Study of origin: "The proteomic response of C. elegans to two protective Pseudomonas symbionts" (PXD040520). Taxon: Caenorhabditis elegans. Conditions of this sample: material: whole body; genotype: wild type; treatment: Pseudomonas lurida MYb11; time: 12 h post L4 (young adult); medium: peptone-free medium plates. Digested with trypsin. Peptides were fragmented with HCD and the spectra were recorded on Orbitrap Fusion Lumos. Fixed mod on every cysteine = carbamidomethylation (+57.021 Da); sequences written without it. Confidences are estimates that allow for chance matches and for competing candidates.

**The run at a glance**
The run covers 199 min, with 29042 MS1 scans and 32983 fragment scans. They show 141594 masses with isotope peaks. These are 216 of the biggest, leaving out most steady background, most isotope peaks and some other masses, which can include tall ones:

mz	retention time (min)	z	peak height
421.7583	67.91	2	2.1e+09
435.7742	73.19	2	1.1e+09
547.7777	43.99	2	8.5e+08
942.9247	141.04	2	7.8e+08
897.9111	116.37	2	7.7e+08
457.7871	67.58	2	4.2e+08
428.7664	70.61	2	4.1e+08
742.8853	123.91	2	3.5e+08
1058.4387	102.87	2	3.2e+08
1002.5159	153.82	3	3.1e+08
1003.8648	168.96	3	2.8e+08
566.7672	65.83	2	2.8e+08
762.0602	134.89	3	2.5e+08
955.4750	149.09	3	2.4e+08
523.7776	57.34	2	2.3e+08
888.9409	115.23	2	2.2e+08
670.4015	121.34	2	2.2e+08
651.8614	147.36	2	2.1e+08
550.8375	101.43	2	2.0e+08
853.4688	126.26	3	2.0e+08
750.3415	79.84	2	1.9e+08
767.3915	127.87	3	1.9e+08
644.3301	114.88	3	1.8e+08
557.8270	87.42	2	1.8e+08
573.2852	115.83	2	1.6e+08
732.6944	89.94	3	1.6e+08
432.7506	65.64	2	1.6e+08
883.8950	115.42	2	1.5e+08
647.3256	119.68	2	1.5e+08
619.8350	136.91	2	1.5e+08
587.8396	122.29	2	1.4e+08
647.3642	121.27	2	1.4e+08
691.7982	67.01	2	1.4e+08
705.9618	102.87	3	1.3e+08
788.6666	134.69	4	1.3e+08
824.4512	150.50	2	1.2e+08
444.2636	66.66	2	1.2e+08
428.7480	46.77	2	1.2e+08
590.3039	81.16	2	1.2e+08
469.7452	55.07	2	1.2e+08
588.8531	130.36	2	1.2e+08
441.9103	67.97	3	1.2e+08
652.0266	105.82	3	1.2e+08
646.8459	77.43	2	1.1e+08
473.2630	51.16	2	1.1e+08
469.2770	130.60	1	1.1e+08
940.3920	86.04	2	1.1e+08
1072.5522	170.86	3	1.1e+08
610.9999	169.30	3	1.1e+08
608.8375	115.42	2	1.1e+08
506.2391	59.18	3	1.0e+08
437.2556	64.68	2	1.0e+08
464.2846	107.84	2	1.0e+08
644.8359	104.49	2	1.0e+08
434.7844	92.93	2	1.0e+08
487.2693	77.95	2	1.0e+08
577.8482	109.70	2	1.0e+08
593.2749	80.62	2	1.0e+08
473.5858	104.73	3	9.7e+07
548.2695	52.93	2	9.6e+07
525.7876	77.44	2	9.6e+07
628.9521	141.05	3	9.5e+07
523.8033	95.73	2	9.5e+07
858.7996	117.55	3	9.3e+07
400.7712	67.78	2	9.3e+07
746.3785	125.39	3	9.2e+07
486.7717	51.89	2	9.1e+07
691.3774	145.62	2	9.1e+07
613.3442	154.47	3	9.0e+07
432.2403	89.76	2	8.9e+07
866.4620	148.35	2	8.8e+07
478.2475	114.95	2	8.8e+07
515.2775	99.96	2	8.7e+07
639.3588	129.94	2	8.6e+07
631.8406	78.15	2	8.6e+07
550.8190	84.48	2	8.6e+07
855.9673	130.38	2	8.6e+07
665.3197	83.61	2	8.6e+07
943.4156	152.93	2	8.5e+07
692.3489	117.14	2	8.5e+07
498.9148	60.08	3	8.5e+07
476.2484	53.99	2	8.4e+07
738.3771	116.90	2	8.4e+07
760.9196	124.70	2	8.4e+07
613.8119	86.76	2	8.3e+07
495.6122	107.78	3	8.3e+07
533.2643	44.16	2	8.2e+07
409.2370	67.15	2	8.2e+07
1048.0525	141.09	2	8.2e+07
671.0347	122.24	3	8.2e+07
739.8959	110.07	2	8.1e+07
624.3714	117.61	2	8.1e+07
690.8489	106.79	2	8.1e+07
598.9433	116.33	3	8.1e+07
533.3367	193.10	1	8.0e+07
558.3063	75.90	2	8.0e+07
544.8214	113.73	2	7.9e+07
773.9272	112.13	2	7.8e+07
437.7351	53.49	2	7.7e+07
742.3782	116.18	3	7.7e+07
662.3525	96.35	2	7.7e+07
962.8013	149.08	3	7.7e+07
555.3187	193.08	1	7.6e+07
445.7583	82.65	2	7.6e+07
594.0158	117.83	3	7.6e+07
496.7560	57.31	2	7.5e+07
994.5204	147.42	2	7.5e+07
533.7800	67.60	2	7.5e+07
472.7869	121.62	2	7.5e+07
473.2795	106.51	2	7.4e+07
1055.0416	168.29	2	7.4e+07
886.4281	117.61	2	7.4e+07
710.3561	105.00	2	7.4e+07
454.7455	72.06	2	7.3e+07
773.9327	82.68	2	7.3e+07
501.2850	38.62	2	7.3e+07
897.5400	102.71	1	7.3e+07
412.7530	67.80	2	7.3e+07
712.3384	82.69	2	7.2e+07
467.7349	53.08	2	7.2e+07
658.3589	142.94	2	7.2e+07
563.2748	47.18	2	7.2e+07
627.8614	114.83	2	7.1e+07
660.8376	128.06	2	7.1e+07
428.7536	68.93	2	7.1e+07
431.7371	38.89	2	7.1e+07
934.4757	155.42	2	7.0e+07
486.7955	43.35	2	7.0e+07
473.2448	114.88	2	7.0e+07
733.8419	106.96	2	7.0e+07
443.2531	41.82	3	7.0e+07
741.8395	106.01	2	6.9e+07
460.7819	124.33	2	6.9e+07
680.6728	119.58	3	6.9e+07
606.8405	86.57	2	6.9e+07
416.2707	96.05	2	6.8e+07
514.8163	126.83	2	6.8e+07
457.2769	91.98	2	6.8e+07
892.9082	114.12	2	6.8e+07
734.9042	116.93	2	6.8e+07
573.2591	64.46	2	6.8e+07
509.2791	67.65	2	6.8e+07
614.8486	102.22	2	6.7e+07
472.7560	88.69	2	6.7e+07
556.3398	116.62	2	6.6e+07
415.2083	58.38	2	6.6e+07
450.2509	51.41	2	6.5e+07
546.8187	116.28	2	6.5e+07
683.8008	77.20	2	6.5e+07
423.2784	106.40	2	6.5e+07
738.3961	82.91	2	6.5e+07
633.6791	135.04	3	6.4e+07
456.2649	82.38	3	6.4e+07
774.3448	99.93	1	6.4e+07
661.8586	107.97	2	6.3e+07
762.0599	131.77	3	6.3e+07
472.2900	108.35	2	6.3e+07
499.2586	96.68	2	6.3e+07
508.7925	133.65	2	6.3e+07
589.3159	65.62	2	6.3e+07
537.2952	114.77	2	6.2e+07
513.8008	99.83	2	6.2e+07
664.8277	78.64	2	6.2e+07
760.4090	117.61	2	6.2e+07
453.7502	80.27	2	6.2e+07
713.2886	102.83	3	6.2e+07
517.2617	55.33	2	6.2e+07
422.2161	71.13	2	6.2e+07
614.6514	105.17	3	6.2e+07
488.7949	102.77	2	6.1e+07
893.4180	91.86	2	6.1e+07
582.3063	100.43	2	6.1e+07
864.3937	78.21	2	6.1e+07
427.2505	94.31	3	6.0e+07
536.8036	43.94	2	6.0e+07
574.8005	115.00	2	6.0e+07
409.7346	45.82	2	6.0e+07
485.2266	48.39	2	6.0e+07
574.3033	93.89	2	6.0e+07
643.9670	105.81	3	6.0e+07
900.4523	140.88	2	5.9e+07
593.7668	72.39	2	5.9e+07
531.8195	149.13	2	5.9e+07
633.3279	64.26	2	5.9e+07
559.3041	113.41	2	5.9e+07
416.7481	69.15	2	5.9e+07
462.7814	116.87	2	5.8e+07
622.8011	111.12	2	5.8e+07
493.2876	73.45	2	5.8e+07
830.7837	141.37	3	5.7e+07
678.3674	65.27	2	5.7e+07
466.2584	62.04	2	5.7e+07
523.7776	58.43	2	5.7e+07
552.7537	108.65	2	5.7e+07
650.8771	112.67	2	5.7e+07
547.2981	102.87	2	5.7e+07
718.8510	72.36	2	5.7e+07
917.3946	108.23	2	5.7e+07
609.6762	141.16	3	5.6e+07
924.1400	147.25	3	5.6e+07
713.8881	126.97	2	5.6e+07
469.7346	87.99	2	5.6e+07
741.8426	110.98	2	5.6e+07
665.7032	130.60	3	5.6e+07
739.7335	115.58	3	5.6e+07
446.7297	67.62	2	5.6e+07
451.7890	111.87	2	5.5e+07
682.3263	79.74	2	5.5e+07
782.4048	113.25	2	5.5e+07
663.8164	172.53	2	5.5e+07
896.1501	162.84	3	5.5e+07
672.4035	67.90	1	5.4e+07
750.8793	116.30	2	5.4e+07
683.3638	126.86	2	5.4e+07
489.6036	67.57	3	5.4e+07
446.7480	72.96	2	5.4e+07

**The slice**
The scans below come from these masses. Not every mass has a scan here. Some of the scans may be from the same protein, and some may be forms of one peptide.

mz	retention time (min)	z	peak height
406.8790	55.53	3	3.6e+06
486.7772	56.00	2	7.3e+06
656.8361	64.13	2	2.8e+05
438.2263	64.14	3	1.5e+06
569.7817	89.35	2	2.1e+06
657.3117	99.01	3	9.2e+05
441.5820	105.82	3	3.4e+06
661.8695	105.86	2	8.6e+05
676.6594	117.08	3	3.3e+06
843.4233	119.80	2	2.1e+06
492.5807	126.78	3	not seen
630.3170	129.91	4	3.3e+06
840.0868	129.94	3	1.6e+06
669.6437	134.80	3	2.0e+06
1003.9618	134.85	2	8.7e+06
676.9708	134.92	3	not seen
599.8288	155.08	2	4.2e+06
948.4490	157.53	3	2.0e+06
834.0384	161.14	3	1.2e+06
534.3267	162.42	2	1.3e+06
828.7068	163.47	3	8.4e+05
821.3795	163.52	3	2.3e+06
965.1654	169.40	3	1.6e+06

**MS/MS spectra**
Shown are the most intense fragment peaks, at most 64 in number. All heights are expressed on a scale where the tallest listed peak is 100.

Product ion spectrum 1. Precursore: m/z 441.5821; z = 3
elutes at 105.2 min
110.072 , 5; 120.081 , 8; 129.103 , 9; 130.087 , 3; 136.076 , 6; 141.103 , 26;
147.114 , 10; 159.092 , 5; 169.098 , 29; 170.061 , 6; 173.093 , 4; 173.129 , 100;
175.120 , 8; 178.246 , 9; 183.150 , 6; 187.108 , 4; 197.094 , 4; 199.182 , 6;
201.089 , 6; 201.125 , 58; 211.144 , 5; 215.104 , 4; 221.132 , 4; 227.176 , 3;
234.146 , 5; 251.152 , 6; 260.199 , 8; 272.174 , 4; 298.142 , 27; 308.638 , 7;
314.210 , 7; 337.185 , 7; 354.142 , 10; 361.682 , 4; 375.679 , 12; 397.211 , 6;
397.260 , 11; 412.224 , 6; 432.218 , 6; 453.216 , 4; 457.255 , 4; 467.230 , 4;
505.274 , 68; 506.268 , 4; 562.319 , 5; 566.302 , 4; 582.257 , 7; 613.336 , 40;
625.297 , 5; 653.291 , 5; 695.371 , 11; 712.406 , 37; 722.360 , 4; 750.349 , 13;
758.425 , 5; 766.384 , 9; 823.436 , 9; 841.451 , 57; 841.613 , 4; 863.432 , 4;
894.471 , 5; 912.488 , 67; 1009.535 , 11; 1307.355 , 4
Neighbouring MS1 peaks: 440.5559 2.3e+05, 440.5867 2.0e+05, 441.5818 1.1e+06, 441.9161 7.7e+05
Best hit: SLIPAEVSEHLK
Match probability: 99%
Other candidates: none in contention
Source protein: Fatty-acid and retinol-binding protein 1 (far-1, P34382)
Fragment matches: 147.114 [y1], 260.199 [y2], 397.260 [y3], 613.336 [y5], 712.406 [y6], 841.451 [y7], 912.488 [y8], 1009.535 [y9], 505.274 [y9 2+], 337.185 [y9 3+], 201.125 [b2], 314.210 [b3], 129.103 [y1-H2O], 130.087 [y1-NH3], 695.371 [y6-NH3], 823.436 [y7-H2O], 412.224 [y7-H2O 2+], 894.471 [y8-H2O], 173.129 [a2], 141.103 [int PA-CO], 169.098 [int PA], 173.093 [int AE-CO], 183.150 [int IP-CO], 187.108 [int VS], 199.182 [int LI-CO], 201.089 [int AE], 211.144 [int IP], 227.176 [int LI], 251.152 [int HL], 298.142 [int PAE], 354.142 [int SEH], 397.211 [int PAEV], 453.216 [int VSEH], 467.230 [int SEHL], 110.072 [imm. H]

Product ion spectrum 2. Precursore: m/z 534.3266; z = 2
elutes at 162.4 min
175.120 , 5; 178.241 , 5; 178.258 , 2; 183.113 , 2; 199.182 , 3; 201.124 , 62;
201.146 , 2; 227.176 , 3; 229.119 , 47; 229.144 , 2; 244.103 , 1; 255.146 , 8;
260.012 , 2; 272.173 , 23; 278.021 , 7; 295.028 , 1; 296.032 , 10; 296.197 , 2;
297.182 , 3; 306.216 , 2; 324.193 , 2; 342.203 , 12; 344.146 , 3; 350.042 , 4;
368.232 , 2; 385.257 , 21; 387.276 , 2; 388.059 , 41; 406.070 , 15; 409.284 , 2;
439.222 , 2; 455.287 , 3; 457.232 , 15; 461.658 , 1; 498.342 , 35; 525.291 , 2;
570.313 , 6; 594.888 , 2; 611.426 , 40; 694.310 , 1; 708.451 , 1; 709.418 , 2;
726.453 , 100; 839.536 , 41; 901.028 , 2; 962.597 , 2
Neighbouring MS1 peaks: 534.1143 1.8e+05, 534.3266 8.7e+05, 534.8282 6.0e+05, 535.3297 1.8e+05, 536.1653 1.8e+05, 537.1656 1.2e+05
Best hit: DLIDLIIPR
Match probability: 99%
Other candidates: none in contention
Source protein: Probable delta-1-pyrroline-5-carboxylate synthase (alh-13, P54889)
Fragment matches: 175.120 [y1], 272.173 [y2], 385.257 [y3], 498.342 [y4], 611.426 [y5], 306.216 [y5 2+], 726.453 [y6], 839.536 [y7], 229.119 [b2], 342.203 [b3], 457.232 [b4], 570.313 [b5], 255.146 [y2-NH3], 368.232 [y3-NH3], 324.193 [b3-H2O], 439.222 [b4-H2O], 201.124 [a2], 199.182 [int LI-CO], 227.176 [int LI], 455.287 [int LIDL]

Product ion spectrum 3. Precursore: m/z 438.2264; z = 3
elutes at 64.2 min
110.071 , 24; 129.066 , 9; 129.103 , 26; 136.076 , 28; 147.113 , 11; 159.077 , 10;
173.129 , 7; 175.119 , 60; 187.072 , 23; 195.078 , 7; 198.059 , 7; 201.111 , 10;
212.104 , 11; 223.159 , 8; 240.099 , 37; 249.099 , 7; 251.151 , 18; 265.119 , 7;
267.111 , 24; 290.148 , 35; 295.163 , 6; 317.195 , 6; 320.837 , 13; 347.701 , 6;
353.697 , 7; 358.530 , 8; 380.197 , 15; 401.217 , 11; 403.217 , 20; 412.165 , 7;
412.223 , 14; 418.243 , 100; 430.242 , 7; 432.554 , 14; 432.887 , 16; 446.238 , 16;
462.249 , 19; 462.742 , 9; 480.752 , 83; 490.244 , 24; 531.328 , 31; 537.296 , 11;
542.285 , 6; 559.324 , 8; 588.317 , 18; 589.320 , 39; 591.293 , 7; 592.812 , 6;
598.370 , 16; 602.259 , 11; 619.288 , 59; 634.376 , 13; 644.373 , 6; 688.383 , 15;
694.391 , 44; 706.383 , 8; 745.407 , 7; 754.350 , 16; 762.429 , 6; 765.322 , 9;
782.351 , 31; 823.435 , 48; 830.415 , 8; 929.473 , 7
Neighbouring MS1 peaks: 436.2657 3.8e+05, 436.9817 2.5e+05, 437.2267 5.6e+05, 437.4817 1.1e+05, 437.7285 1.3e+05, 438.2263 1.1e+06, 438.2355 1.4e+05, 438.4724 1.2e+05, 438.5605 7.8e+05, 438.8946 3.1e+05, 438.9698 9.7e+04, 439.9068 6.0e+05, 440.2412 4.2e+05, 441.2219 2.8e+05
Best hit: (pyro)-QQLHEYIKDR
Match probability: 99%
Other candidates: none in contention
Source protein: Nucleolar protein 56 (nol-56, Q21276)
Fragment matches: 175.119 [y1], 290.148 [y2], 418.243 [y3], 531.328 [y4], 694.391 [y5], 347.701 [y5 2+], 823.435 [y6], 412.223 [y6 2+], 480.752 [y7 2+], 320.837 [y7 3+], 537.296 [y8 2+], 358.530 [y8 3+], 240.099 [b2], 490.244 [b4], 619.288 [b5], 782.351 [b6], 401.217 [y3-NH3], 201.111 [y3-NH3 2+], 403.217 [y6-H2O 2+], 592.812 [y9-NH3 2+], 602.259 [b5-NH3], 765.322 [b6-NH3], 212.104 [a2], 462.249 [a4], 591.293 [a5], 432.554 [parent-NH3 3+], 223.159 [int LH-CO], 249.099 [int HE-H2O], 251.151 [int LH], 267.111 [int HE], 380.197 [int LHE], 110.071 [imm. H], 136.076 [imm. Y], 432.887 [parent-NH3 3+ isotope]

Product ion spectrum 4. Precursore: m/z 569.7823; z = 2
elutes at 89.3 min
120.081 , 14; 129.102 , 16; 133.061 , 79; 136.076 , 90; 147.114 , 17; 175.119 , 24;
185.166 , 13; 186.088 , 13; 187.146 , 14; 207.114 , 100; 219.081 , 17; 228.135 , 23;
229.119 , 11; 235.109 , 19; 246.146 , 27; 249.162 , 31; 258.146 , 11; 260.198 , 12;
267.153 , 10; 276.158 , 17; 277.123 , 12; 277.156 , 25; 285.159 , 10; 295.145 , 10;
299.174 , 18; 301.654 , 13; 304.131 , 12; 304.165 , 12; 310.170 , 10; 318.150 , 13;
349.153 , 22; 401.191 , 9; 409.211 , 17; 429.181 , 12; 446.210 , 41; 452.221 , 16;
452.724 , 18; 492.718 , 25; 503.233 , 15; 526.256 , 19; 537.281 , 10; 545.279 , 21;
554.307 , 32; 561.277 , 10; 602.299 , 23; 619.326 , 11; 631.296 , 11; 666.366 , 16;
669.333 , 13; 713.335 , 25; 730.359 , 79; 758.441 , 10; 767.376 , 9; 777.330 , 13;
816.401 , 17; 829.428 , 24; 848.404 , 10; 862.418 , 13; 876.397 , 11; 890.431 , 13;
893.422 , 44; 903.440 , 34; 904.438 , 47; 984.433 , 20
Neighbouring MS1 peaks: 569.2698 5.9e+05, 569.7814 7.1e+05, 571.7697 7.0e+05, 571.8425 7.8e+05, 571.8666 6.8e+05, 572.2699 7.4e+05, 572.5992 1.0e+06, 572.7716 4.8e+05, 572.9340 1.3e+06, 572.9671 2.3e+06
Best hit: VQAM(ox)VGQYLN
Match probability: 99%
Other candidates: none in contention
Source protein: Fatty-acid and retinol-binding protein 1 (far-1, P34382)
Fragment matches: 133.061 [y1], 246.146 [y2], 409.211 [y3], 228.135 [b2], 299.174 [b3], 446.210 [b4], 545.279 [b5], 602.299 [b6], 730.359 [b7], 893.422 [b8], 229.119 [y2-NH3], 429.181 [b4-NH3], 713.335 [b7-NH3], 829.428 [b8-CH4SO], 876.397 [b8-NH3], 561.277 [parent-NH3 2+], 285.159 [int VGQ], 318.150 [int AM(ox)V], 349.153 [int GQY], 136.076 [imm. Y]

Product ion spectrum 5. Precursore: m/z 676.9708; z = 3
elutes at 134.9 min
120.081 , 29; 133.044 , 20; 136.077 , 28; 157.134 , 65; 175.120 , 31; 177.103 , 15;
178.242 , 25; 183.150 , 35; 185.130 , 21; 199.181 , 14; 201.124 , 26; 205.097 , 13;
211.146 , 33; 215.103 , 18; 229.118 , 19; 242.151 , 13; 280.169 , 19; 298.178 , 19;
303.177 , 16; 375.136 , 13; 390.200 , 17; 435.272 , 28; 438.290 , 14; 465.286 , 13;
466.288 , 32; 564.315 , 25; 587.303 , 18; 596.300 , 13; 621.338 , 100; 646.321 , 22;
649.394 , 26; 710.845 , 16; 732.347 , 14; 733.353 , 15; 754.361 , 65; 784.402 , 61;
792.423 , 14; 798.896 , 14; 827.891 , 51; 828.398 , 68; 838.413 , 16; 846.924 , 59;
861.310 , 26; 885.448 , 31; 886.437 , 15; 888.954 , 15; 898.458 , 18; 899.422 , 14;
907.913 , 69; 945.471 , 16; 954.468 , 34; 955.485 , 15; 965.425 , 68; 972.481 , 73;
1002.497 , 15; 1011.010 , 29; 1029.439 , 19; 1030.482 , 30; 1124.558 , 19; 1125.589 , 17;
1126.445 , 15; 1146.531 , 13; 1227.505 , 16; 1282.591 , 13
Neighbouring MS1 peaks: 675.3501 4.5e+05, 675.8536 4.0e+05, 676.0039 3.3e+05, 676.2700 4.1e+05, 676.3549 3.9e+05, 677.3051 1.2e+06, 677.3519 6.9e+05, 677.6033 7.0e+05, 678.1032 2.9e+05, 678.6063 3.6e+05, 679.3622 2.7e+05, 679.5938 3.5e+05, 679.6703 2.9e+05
Best hit: VDCFSETPVSTYGEFLR plus a sodium ion in place of a proton (+21.982 Da), site not determined
Match probability: 90%
Other candidates: none in contention
Source protein: Nucleolar protein 56 (nol-56, Q21276)
Fragment matches: 175.120 [y1], 435.272 [y3], 564.315 [y4], 621.338 [y5], 784.402 [y6], 885.448 [y7], 972.481 [y8], 710.845 [y12 2+], 754.361 [y13 2+], 827.891 [y14 2+], 907.913 [y15 2+], 965.425 [y16 2+], 215.103 [b2], 375.136 [b3], 861.310 [b7], 954.468 [y8-H2O], 1126.445 [b10-H2O], 1227.505 [b11-H2O], 280.169 [int TPV-H2O], 298.178 [int TPV], 120.081 [imm. F], 133.044 [imm. C(cam)], 136.077 [imm. Y], 828.398 [y14 2+ isotope]

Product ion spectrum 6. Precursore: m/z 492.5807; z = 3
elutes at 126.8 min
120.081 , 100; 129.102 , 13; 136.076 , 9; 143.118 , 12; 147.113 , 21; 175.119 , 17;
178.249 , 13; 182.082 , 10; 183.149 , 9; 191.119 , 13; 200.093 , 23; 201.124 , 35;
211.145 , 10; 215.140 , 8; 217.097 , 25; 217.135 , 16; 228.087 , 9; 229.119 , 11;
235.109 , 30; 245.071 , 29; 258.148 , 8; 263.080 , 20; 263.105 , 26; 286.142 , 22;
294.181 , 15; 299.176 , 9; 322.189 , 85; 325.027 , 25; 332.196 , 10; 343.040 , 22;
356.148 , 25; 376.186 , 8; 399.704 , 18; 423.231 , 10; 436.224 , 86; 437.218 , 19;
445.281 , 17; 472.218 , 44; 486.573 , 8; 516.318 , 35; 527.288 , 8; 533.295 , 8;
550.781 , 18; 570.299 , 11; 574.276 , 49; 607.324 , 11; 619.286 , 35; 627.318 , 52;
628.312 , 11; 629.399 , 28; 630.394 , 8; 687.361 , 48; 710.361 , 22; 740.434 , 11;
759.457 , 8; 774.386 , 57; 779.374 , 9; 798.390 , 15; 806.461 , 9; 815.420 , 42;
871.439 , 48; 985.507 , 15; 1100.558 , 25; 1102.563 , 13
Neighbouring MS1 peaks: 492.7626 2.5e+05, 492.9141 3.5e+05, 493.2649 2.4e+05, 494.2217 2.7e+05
Best hit: FDIDGLQLHDFR
Match probability: 99%
Other candidates: none in contention
Source protein: Small ribosomal subunit protein uS9m (mrps-9, P34388)
Fragment matches: 175.119 [y1], 322.189 [y2], 437.218 [y3], 574.276 [y4], 687.361 [y5], 815.420 [y6], 1100.558 [y9], 550.781 [y9 2+], 607.324 [y10 2+], 263.105 [b2], 376.186 [b3], 798.390 [y6-NH3], 399.704 [y6-NH3 2+], 235.109 [a2], 286.142 [int IDG], 299.176 [int GLQ], 120.081 [imm. F]

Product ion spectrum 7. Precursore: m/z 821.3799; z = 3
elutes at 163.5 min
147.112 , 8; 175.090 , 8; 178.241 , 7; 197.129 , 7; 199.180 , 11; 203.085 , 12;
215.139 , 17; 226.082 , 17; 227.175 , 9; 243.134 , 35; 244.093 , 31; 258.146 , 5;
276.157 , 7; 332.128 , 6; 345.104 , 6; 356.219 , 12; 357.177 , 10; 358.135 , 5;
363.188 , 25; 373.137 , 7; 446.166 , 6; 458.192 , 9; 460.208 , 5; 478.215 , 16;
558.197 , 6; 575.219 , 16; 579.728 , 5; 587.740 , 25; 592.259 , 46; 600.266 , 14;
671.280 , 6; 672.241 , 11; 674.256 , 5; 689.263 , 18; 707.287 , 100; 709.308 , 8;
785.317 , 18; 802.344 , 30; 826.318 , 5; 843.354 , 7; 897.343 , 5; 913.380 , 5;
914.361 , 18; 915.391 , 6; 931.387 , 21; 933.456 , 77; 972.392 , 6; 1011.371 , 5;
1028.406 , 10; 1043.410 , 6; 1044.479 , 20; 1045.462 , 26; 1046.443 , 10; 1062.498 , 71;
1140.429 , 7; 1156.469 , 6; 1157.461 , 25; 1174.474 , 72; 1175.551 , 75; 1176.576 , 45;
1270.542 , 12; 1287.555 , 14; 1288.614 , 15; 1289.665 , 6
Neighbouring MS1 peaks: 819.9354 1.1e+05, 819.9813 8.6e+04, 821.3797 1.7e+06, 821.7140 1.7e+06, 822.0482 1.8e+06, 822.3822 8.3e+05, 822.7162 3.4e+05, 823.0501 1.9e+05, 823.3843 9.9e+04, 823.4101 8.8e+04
Best hit: MAENENLENEILEILDNDSEK
Match probability: 99%
Other candidates: none in contention
Source protein: Nucleolar protein 56 (nol-56, Q21276)
Fragment matches: 147.112 [y1], 276.157 [y2], 363.188 [y3], 478.215 [y4], 592.259 [y5], 707.287 [y6], 933.456 [y8], 1062.498 [y9], 203.085 [b2], 332.128 [b3], 575.219 [b5], 689.263 [b6], 802.344 [b7], 931.387 [b8], 1174.474 [b10], 1287.555 [b11], 258.146 [y2-H2O], 460.208 [y4-H2O], 1044.479 [y9-H2O], 1045.462 [y9-NH3], 785.317 [b7-NH3], 913.380 [b8-H2O], 914.361 [b8-NH3], 1028.406 [b9-NH3], 1156.469 [b10-H2O], 1270.542 [b11-NH3], 175.090 [a2], 199.180 [int IL-CO], 215.139 [int LE-CO], 226.082 [int EN-H2O], 227.175 [int IL], 243.134 [int LE], 244.093 [int EN], 345.104 [int DND], 356.219 [int EIL], 357.177 [int ENL], 358.135 [int NEN], 373.137 [int ENE], 458.192 [int LDND]

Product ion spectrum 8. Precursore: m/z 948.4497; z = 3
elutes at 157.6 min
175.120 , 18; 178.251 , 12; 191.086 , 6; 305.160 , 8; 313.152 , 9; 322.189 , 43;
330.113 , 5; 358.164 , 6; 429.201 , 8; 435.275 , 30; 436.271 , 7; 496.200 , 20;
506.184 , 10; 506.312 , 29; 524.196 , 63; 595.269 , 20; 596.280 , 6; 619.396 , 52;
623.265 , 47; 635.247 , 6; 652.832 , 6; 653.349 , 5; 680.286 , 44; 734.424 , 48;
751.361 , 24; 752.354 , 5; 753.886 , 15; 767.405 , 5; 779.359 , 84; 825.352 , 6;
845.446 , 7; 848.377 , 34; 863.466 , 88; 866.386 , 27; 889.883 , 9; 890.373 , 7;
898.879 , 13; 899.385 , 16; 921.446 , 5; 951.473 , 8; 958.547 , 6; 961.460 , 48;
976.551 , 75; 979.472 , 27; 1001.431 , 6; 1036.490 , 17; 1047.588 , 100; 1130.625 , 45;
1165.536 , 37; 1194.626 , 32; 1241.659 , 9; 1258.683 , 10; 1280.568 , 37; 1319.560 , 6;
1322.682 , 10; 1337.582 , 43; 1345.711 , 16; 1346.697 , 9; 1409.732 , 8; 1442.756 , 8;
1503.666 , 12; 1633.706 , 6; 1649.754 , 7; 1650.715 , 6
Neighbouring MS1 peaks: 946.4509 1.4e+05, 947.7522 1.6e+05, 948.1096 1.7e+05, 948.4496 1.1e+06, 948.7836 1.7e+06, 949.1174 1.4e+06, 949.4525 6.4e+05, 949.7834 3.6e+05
Best hit: no reliable match

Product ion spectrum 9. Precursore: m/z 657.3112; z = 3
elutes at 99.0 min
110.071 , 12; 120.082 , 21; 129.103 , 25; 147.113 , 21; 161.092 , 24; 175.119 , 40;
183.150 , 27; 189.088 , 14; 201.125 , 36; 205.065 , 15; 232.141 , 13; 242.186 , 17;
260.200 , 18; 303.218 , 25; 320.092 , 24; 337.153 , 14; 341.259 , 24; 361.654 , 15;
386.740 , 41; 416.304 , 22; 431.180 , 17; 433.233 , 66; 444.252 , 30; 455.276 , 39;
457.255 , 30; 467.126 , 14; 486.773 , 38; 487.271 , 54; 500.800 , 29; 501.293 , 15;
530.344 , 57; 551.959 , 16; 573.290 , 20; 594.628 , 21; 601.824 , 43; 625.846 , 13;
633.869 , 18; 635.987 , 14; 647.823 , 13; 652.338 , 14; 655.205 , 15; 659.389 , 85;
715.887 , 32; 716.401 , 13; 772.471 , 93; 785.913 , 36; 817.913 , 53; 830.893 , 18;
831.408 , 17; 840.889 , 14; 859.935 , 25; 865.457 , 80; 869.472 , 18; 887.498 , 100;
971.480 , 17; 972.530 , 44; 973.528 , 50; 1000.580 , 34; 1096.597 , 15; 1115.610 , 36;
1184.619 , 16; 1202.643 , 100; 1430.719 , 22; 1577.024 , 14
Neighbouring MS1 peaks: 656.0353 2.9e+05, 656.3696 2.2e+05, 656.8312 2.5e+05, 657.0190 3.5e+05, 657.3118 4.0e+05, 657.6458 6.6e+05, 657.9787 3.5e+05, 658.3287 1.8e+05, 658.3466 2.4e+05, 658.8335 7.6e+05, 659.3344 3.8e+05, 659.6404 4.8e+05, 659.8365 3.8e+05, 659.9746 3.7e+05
Best hit: TSM(ox)GM(ox)DISDLDLENIKR
Match probability: 99%
Other candidates: none in contention
Source protein: Nucleolar protein 56 (nol-56, Q21276)
Fragment matches: 175.119 [y1], 303.218 [y2], 416.304 [y3], 530.344 [y4], 659.389 [y5], 772.471 [y6], 386.740 [y6 2+], 887.498 [y7], 444.252 [y7 2+], 1000.580 [y8], 500.800 [y8 2+], 1115.610 [y9], 1202.643 [y10], 601.824 [y10 2+], 715.887 [y12 2+], 817.913 [y14 2+], 189.088 [b2], 655.205 [b6], 1184.619 [y10-H2O], 785.913 [y14-CH4SO 2+], 161.092 [a2], 635.987 [parent-CH4SO 3+], 201.125 [int IS], 205.065 [int M(ox)G], 242.186 [int IK], 320.092 [int GM(ox)D], 431.180 [int DISD], 467.126 [int M(ox)GM(ox)D]

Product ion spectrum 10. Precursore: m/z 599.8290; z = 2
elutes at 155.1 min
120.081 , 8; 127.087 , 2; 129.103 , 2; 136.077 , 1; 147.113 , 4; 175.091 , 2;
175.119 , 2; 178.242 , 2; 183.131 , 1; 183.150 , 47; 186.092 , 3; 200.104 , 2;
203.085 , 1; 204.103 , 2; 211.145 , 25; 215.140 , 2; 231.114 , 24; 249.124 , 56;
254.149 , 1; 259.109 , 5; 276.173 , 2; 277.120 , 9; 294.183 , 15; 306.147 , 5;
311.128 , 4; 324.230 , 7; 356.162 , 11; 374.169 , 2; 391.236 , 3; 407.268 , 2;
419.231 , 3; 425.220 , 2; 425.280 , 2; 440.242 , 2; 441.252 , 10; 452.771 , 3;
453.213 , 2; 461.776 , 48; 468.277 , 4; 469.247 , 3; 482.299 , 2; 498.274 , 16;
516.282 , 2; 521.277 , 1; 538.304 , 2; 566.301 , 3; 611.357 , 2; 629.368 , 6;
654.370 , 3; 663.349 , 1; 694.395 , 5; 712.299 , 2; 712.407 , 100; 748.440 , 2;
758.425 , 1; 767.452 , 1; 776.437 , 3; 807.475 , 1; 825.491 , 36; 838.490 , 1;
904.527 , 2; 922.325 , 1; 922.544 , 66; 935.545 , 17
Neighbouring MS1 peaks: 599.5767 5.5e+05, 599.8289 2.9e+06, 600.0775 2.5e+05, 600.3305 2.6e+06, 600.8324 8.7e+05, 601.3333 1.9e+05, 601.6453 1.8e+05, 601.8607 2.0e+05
Best hit: EFPILTGFFK
Match probability: 98%
Other candidates: none in contention
Source protein: Fatty-acid and retinol-binding protein 1 (far-1, P34382)
Fragment matches: 147.113 [y1], 294.183 [y2], 441.252 [y3], 498.274 [y4], 712.407 [y6], 825.491 [y7], 922.544 [y8], 461.776 [y8 2+], 277.120 [b2], 374.169 [b3], 129.103 [y1-H2O], 276.173 [y2-H2O], 694.395 [y6-H2O], 807.475 [y7-H2O], 904.527 [y8-H2O], 452.771 [y8-H2O 2+], 259.109 [b2-H2O], 356.162 [b3-H2O], 469.247 [b4-H2O], 249.124 [a2], 183.150 [int PI-CO], 211.145 [int PI], 215.140 [int LT], 306.147 [int TGF], 324.230 [int PIL], 419.231 [int LTGF], 425.280 [int PILT], 453.213 [int TGFF], 482.299 [int PILTG], 629.368 [int PILTGF], 120.081 [imm. F]

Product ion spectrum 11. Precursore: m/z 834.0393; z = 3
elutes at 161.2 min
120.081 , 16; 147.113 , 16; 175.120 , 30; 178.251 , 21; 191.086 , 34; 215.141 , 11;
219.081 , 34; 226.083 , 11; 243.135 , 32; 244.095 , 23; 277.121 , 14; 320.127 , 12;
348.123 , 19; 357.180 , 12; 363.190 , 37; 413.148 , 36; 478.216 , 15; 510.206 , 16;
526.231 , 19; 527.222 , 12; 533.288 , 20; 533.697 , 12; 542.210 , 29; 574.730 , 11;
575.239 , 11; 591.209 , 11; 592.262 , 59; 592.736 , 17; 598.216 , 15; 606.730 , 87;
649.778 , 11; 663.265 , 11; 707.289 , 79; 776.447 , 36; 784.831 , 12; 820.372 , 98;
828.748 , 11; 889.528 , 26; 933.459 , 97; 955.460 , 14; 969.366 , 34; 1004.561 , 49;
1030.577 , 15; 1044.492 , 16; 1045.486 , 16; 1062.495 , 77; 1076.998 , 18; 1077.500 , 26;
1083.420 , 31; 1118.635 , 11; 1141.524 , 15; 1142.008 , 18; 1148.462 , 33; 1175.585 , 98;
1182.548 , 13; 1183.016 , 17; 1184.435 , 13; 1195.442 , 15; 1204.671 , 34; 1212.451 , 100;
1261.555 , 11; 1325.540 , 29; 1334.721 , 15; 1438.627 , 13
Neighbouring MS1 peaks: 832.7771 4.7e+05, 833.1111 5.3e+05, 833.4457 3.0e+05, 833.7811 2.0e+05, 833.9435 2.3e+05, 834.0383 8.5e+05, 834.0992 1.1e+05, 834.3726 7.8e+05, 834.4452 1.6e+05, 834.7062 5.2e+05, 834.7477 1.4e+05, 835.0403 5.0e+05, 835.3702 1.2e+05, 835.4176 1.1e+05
Against scan 7, the neutral mass is about 37.98 Da heavier. Recurring here: that scan's y1, y3, y4, y5, y6, y8 and y9. Shifted by that mass: that scan's b8 to 969.366, b10 to 1212.451, b11 to 1325.540.
Best hit: M(ox)AENENLENEILEILDNDSEK with a sodium ion in place of a proton (+21.982 Da); the site is not settled
Match probability: 90%
Other candidates: none in contention
Source protein: Nucleolar protein 56 (nol-56, Q21276)
Fragment matches: 147.113 [y1], 363.190 [y3], 478.216 [y4], 592.262 [y5], 707.289 [y6], 820.372 [y7], 933.459 [y8], 1062.495 [y9], 1175.585 [y10], 955.460 [y16 2+], 1076.998 [y18 2+], 1141.524 [y19 2+], 219.081 [b2], 348.123 [b3], 591.209 [b5], 969.366 [b8], 1083.420 [b9], 1212.451 [b10], 1325.540 [b11], 1438.627 [b12], 575.239 [y5-NH3], 1044.492 [y9-H2O], 1045.486 [y9-NH3], 191.086 [a2], 320.127 [a3], 215.141 [int EI-CO], 226.083 [int EN-H2O], 243.135 [int EI], 244.095 [int EN], 357.180 [int ENL], 1077.500 [y18 2+ isotope]

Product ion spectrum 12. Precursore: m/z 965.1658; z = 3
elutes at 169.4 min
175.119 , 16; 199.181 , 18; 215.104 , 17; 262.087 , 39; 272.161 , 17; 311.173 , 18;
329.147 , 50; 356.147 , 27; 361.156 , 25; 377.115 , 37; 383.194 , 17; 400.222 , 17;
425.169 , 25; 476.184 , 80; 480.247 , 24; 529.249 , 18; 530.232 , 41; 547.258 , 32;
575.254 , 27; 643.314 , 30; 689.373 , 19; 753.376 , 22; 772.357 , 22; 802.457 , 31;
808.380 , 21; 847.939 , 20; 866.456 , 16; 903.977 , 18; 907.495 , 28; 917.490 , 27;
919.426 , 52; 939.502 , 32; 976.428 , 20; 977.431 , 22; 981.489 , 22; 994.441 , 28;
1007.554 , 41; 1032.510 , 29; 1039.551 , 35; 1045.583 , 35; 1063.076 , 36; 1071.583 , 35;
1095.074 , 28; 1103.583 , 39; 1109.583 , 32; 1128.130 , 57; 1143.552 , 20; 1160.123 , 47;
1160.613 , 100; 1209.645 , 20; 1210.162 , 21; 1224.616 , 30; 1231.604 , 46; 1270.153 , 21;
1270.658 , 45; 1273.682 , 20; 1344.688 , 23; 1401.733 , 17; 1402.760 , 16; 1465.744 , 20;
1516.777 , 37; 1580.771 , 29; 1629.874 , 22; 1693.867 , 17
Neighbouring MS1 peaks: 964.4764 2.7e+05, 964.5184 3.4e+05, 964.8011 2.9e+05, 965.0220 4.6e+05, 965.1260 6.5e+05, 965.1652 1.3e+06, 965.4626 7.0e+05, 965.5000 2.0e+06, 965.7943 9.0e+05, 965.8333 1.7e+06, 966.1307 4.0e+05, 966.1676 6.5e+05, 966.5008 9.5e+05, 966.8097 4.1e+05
Best hit: VDNM(ox)VIQSIALLDQLDKDINLFGM(ox)R
Match probability: 99%
Other candidates: none in contention
Source protein: Nucleolar protein 56 (nol-56, Q21276)
Fragment matches: 175.119 [y1], 753.376 [y6], 866.456 [y7], 981.489 [y8], 1109.583 [y9], 1224.616 [y10], 1465.744 [y12], 1580.771 [y13], 1693.867 [y14], 903.977 [y15 2+], 939.502 [y16 2+], 1039.551 [y18 2+], 1103.583 [y19 2+], 1160.123 [y20 2+], 1209.645 [y21 2+], 215.104 [b2], 329.147 [b3], 476.184 [b4], 575.254 [b5], 689.373 [y6-CH4SO], 802.457 [y7-CH4SO], 917.490 [y8-CH4SO], 1045.583 [y9-CH4SO], 1160.613 [y10-CH4SO], 1516.777 [y13-CH4SO], 1629.874 [y14-CH4SO], 907.495 [y16-CH4SO 2+], 1007.554 [y18-CH4SO 2+], 1071.583 [y19-CH4SO 2+], 1095.074 [y19-NH3 2+], 1128.130 [y20-CH4SO 2+], 272.161 [int SIA], 361.156 [int NM(ox)V], 377.115 [int DNM(ox)], 400.222 [int QSIA]
Further peaks fit a co-eluting peptide: QTM(ox)VAMSQTPEESLLAQLFEYGFEK, 3+, precursor 965.13. Ions: 480.247 [y4], 547.258 [b5], 643.314 [y5], 772.357 [y6], 919.426 [y7], 994.441 [b9], 1032.510 [y8], 1231.604 [y10], 1344.688 [y11]

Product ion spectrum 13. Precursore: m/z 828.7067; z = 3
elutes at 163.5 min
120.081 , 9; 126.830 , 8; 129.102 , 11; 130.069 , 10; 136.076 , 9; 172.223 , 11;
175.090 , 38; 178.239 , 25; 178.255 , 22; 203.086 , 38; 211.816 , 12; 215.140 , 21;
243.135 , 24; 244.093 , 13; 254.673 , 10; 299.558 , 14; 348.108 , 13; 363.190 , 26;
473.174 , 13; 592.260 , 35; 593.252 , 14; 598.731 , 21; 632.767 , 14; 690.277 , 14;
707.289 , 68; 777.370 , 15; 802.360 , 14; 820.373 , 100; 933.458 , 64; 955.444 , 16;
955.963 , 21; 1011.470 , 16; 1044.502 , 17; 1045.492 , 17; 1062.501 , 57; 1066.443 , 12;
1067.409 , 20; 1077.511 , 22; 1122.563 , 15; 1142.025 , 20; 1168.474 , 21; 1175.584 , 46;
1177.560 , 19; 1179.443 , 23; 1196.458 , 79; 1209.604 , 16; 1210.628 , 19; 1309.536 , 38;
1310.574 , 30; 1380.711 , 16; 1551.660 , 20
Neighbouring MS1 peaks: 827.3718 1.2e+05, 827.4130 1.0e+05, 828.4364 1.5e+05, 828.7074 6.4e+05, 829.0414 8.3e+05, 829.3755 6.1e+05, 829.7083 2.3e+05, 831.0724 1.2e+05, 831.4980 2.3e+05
Compared with scan 11, the neutral mass is about 16.00 Da lighter. Shared peaks include that scan's y3, y5, y6, y7, y8, y9 and y10. Shifted by that mass: scan 11's b2 to 203.086, b10 to 1196.458, b11 to 1309.536.
Best hit: MAENENLENEILEILDNDSEK + a sodium ion in place of a proton (+21.982 Da) (site open)
Match probability: 90%
Other candidates: none in contention
Source protein: Nucleolar protein 56 (nol-56, Q21276)
Fragment matches: 363.190 [y3], 592.260 [y5], 707.289 [y6], 820.373 [y7], 933.458 [y8], 1062.501 [y9], 1175.584 [y10], 777.370 [y13 2+], 203.086 [b2], 1196.458 [b10], 1309.536 [b11], 1551.660 [b13], 129.102 [y1-H2O], 130.069 [y2-NH3 2+], 802.360 [y7-H2O], 1011.470 [y17-NH3 2+], 175.090 [a2], 215.140 [int LE-CO], 243.135 [int LE], 244.093 [int EN]

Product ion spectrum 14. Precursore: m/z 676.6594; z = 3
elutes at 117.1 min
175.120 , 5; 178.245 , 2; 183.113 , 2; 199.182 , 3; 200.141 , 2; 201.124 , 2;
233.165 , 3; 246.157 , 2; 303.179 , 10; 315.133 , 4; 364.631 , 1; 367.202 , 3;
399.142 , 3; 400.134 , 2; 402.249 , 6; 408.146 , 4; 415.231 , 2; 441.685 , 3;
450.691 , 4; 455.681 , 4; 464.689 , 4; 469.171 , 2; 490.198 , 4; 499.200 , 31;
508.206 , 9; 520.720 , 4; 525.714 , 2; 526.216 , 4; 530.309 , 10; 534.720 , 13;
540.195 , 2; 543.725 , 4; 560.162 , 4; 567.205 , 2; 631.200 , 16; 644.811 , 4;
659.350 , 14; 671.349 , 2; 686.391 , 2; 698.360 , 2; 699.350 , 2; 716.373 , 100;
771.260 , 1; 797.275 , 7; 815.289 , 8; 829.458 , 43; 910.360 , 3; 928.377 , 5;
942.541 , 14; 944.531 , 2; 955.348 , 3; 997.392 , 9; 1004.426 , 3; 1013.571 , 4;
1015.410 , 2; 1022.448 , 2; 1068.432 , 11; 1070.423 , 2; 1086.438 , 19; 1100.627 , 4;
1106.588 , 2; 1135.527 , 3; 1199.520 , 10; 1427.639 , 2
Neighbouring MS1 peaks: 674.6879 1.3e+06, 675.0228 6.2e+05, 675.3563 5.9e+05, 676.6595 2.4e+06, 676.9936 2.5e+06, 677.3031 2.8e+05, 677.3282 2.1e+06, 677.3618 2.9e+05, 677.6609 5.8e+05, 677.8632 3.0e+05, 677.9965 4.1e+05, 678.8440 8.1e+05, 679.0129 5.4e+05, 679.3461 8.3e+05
Best hit: M(ox)DHCAPSLSALIGEQVGAR
Match probability: 99%
Other candidates: none in contention
Source protein: Nucleolar protein 56 (nol-56, Q21276)
Fragment matches: 175.120 [y1], 246.157 [y2], 303.179 [y3], 402.249 [y4], 530.309 [y5], 659.350 [y6], 716.373 [y7], 829.458 [y8], 415.231 [y8 2+], 942.541 [y9], 1013.571 [y10], 400.134 [b3], 560.162 [b4], 631.200 [b5], 364.631 [b6 2+], 815.289 [b7], 408.146 [b7 2+], 928.377 [b8], 464.689 [b8 2+], 1015.410 [b9], 508.206 [b9 2+], 1086.438 [b10], 543.725 [b10 2+], 1199.520 [b11], 698.360 [y7-H2O], 699.350 [y7-NH3], 567.205 [b5-CH4SO], 797.275 [b7-H2O], 399.142 [b7-H2O 2+], 910.360 [b8-H2O], 455.681 [b8-H2O 2+], 997.392 [b9-H2O], 499.200 [b9-H2O 2+], 1022.448 [b10-CH4SO], 1068.432 [b10-H2O], 534.720 [b10-H2O 2+], 1135.527 [b11-CH4SO], 183.113 [int SL-H2O], 201.124 [int SL], 315.133 [int GEQ]

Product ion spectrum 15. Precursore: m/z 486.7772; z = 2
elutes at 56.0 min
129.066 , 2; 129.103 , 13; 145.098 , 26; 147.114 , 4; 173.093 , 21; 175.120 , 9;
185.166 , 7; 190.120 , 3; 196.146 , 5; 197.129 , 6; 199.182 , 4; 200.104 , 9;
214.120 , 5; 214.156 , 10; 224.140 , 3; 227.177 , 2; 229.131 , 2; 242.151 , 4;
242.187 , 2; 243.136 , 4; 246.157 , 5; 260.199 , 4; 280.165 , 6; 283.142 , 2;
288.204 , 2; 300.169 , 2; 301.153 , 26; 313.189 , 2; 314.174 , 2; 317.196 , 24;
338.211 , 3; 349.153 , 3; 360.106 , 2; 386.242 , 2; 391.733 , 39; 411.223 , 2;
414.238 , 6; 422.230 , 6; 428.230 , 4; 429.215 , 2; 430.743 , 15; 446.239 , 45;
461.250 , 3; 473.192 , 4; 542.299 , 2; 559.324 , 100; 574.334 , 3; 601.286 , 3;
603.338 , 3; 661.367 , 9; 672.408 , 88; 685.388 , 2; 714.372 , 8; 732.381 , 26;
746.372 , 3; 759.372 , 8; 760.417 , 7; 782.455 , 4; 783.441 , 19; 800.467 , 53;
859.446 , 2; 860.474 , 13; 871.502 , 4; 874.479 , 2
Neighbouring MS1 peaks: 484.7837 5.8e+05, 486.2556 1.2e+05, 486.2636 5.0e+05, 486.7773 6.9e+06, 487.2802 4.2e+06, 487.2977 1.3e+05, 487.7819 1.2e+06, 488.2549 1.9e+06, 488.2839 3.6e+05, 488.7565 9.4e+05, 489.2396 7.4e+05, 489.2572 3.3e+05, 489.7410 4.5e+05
Best hit: TAQIIEAAR
Match probability: 99%
Other candidates: none in contention
Source protein: Nucleolar protein 56 (nol-56, Q21276)
Fragment matches: 175.120 [y1], 246.157 [y2], 317.196 [y3], 446.239 [y4], 559.324 [y5], 280.165 [y5 2+], 672.408 [y6], 800.467 [y7], 871.502 [y8], 173.093 [b2], 301.153 [b3], 414.238 [b4], 229.131 [y2-NH3], 300.169 [y3-NH3], 428.230 [y4-H2O], 429.215 [y4-NH3], 542.299 [y5-NH3], 782.455 [y7-H2O], 783.441 [y7-NH3], 391.733 [y7-H2O 2+], 283.142 [b3-H2O], 145.098 [a2], 386.242 [a4], 199.182 [int II-CO], 200.104 [int AQ], 214.156 [int QI-CO], 227.177 [int II], 242.151 [int QI], 243.136 [int IE], 313.189 [int AQI], 314.174 [int IEA]

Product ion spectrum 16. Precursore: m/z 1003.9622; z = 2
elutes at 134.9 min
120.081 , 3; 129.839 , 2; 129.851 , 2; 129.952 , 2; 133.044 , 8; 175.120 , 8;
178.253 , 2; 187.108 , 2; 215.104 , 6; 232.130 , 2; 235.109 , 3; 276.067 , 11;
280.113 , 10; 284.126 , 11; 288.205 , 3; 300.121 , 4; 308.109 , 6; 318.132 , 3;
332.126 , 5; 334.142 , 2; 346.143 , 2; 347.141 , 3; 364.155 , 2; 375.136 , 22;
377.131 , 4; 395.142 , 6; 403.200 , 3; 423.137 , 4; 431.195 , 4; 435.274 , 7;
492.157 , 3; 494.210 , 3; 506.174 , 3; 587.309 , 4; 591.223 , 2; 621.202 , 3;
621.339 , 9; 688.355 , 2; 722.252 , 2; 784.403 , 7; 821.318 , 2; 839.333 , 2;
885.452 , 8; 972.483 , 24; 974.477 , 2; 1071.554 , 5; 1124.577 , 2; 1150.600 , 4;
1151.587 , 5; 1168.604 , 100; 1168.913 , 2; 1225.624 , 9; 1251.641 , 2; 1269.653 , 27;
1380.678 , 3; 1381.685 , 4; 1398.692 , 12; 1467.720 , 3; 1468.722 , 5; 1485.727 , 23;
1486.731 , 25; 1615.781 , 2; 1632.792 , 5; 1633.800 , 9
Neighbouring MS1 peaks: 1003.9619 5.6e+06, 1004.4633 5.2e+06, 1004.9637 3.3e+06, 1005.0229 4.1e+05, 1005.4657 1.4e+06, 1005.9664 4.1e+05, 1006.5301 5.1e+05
Against scan 5, this peptide measures about 21.98 Da lighter. Shared peaks include scan 5's b2, b3, y1, y3, y5, y6, y7 and y8. Shifted by that mass: scan 5's b7 to 839.333.
Best hit: VDCFSETPVSTYGEFLR
Match probability: 99%
Other candidates: none in contention
Source protein: Nucleolar protein 56 (nol-56, Q21276)
Fragment matches: 175.120 [y1], 288.205 [y2], 435.274 [y3], 621.339 [y5], 784.403 [y6], 885.452 [y7], 972.483 [y8], 1071.554 [y9], 1168.604 [y10], 1269.653 [y11], 1398.692 [y12], 1485.727 [y13], 1632.792 [y14], 215.104 [b2], 375.136 [b3], 839.333 [b7], 1150.600 [y10-H2O], 1151.587 [y10-NH3], 1251.641 [y11-H2O], 1380.678 [y12-H2O], 1467.720 [y13-H2O], 1615.781 [y14-NH3], 591.223 [b5-H2O], 821.318 [b7-H2O], 187.108 [a2], 347.141 [a3], 235.109 [int FS], 276.067 [int DC], 280.113 [int CF-CO], 300.121 [int SET-H2O], 308.109 [int CF], 318.132 [int SET], 334.142 [int GEF], 346.143 [int FSE-H2O], 364.155 [int FSE], 377.131 [int CFS-H2O], 395.142 [int CFS], 423.137 [int DCF], 120.081 [imm. F], 133.044 [imm. C(cam)], 1381.685 [y12-H2O isotope], 1468.722 [y13-H2O isotope], 1486.731 [y13 isotope], 1633.800 [y14 isotope]

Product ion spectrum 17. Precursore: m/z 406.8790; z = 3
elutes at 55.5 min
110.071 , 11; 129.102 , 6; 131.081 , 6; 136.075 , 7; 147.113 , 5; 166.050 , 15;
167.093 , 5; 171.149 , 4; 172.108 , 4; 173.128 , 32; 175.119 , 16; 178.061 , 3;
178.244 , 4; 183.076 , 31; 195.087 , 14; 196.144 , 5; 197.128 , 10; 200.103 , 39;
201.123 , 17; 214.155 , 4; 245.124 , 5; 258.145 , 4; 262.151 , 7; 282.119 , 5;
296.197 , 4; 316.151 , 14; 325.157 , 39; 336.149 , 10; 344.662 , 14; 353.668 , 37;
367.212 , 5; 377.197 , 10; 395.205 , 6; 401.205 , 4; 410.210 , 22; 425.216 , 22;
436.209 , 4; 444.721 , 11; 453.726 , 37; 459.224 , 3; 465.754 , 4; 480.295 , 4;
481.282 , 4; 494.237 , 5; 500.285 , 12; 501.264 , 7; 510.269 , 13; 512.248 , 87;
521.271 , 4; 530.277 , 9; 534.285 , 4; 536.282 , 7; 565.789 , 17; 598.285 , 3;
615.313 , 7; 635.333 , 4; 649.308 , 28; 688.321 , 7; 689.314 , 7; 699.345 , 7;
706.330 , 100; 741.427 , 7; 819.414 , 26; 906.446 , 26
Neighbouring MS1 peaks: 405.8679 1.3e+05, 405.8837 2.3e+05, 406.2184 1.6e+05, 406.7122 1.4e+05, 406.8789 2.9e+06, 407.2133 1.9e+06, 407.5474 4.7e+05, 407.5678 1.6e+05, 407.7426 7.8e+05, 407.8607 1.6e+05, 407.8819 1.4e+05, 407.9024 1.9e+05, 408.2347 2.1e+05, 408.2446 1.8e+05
Best hit: AQLSLGHSYSR
Match probability: 99%
Other candidates: none in contention
Source protein: Nucleolar protein 56 (nol-56, Q21276)
Fragment matches: 175.119 [y1], 262.151 [y2], 425.216 [y3], 512.248 [y4], 649.308 [y5], 325.157 [y5 2+], 706.330 [y6], 353.668 [y6 2+], 819.414 [y7], 410.210 [y7 2+], 906.446 [y8], 453.726 [y8 2+], 510.269 [y9 2+], 200.103 [b2], 245.124 [y2-NH3], 494.237 [y4-H2O], 316.151 [y5-H2O 2+], 688.321 [y6-H2O], 344.662 [y6-H2O 2+], 444.721 [y8-H2O 2+], 501.264 [y9-H2O 2+], 565.789 [y10-NH3 2+], 183.076 [b2-NH3], 172.108 [a2], 401.205 [parent-NH3 3+], 167.093 [int GH-CO], 173.128 [int LS-CO], 195.087 [int GH], 201.123 [int LS], 258.145 [int SLG], 282.119 [int GHS], 395.205 [int SLGH], 110.071 [imm. H], 136.075 [imm. Y]

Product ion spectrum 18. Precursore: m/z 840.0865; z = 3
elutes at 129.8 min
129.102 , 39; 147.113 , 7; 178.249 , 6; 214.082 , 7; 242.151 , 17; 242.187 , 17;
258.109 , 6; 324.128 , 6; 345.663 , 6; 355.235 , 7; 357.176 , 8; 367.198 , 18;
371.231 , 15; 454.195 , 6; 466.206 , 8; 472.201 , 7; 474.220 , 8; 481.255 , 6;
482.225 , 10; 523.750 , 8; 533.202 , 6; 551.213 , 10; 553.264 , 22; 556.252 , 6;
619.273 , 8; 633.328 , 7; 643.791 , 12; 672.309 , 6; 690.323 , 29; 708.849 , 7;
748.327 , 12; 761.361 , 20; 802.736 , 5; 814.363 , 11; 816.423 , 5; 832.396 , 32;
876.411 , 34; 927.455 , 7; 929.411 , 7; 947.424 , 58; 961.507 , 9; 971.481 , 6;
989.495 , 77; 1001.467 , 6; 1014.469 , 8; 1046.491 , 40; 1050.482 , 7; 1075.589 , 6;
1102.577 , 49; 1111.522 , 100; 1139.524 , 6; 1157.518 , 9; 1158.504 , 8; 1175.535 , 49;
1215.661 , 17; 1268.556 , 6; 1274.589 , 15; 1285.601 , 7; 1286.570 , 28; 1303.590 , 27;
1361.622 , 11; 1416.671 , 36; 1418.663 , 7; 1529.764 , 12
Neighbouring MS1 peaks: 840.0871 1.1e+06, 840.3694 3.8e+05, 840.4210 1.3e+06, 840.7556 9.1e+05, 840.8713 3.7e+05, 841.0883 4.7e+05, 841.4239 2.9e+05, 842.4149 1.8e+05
Best hit: IKEFDDAGLILQEVDAAHADGYK
Match probability: 99%
Other candidates: none in contention
Source protein: Nucleolar protein 56 (nol-56, Q21276)
Fragment matches: 147.113 [y1], 367.198 [y3], 482.225 [y4], 553.264 [y5], 690.323 [y6], 345.663 [y6 2+], 761.361 [y7], 832.396 [y8], 947.424 [y9], 474.220 [y9 2+], 1046.491 [y10], 523.750 [y10 2+], 1175.535 [y11], 1303.590 [y12], 1416.671 [y13], 708.849 [y13 2+], 1529.764 [y14], 242.187 [b2], 371.231 [b3], 633.328 [b5], 876.411 [b8], 989.495 [b9], 1102.577 [b10], 1215.661 [b11], 129.102 [y1-H2O], 672.309 [y6-H2O], 929.411 [y9-H2O], 1157.518 [y11-H2O], 1158.504 [y11-NH3], 1286.570 [y12-NH3], 643.791 [y12-NH3 2+], 971.481 [b9-H2O], 961.507 [a9], 242.151 [int LQ], 258.109 [int QE], 355.235 [int ILQ], 357.176 [int QEV], 472.201 [int QEVD]

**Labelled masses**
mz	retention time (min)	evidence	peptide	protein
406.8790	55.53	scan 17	AQLSLGHSYSR	nol-56
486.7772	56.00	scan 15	TAQIIEAAR	nol-56
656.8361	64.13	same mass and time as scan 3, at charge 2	(pyro)-QQLHEYIKDR	nol-56
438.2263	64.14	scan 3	(pyro)-QQLHEYIKDR	nol-56
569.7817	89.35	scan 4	VQAM(ox)VGQYLN	far-1
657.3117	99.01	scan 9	TSM(ox)GM(ox)DISDLDLENIKR	nol-56
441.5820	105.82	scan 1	SLIPAEVSEHLK	far-1
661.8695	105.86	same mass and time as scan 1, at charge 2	SLIPAEVSEHLK	far-1
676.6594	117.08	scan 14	M(ox)DHCAPSLSALIGEQVGAR	nol-56
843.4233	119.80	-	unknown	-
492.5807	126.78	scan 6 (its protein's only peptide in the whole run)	FDIDGLQLHDFR	mrps-9 (rests on one peptide)
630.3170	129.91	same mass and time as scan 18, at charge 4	IKEFDDAGLILQEVDAAHADGYK	nol-56
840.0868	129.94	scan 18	IKEFDDAGLILQEVDAAHADGYK	nol-56
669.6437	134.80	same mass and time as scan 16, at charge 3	VDCFSETPVSTYGEFLR	nol-56
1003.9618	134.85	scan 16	VDCFSETPVSTYGEFLR	nol-56
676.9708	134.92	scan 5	VDCFSETPVSTYGEFLR, carrying a sodium ion in place of a proton (+21.982 Da) at an undetermined site	nol-56
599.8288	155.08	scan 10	EFPILTGFFK	far-1
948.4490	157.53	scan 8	unknown	-
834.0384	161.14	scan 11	M(ox)AENENLENEILEILDNDSEK with a sodium ion in place of a proton (+21.982 Da) (unlocalised)	nol-56
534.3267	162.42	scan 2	DLIDLIIPR	alh-13
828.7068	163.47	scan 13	MAENENLENEILEILDNDSEK with a sodium ion in place of a proton (+21.982 Da) (unlocalised)	nol-56
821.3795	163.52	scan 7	MAENENLENEILEILDNDSEK	nol-56
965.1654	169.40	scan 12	VDNM(ox)VIQSIALLDQLDKDINLFGM(ox)R	nol-56

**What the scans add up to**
- Scans 1, 4 and 10: 3 peptides of Fatty-acid and retinol-binding protein 1 (far-1, P34382). These scans cover residues 36-47, 160-169 and 173-182 of its 182 residues.
- Scans 3, 5, 7, 9, 11, 12, 13, 14, 15, 16, 17 and 18: 9 peptides of Nucleolar protein 56 (nol-56, Q21276). These scans cover residues 21-43, 147-157, 167-191, 226-272, 285-313 and 388-404 of its 486 residues.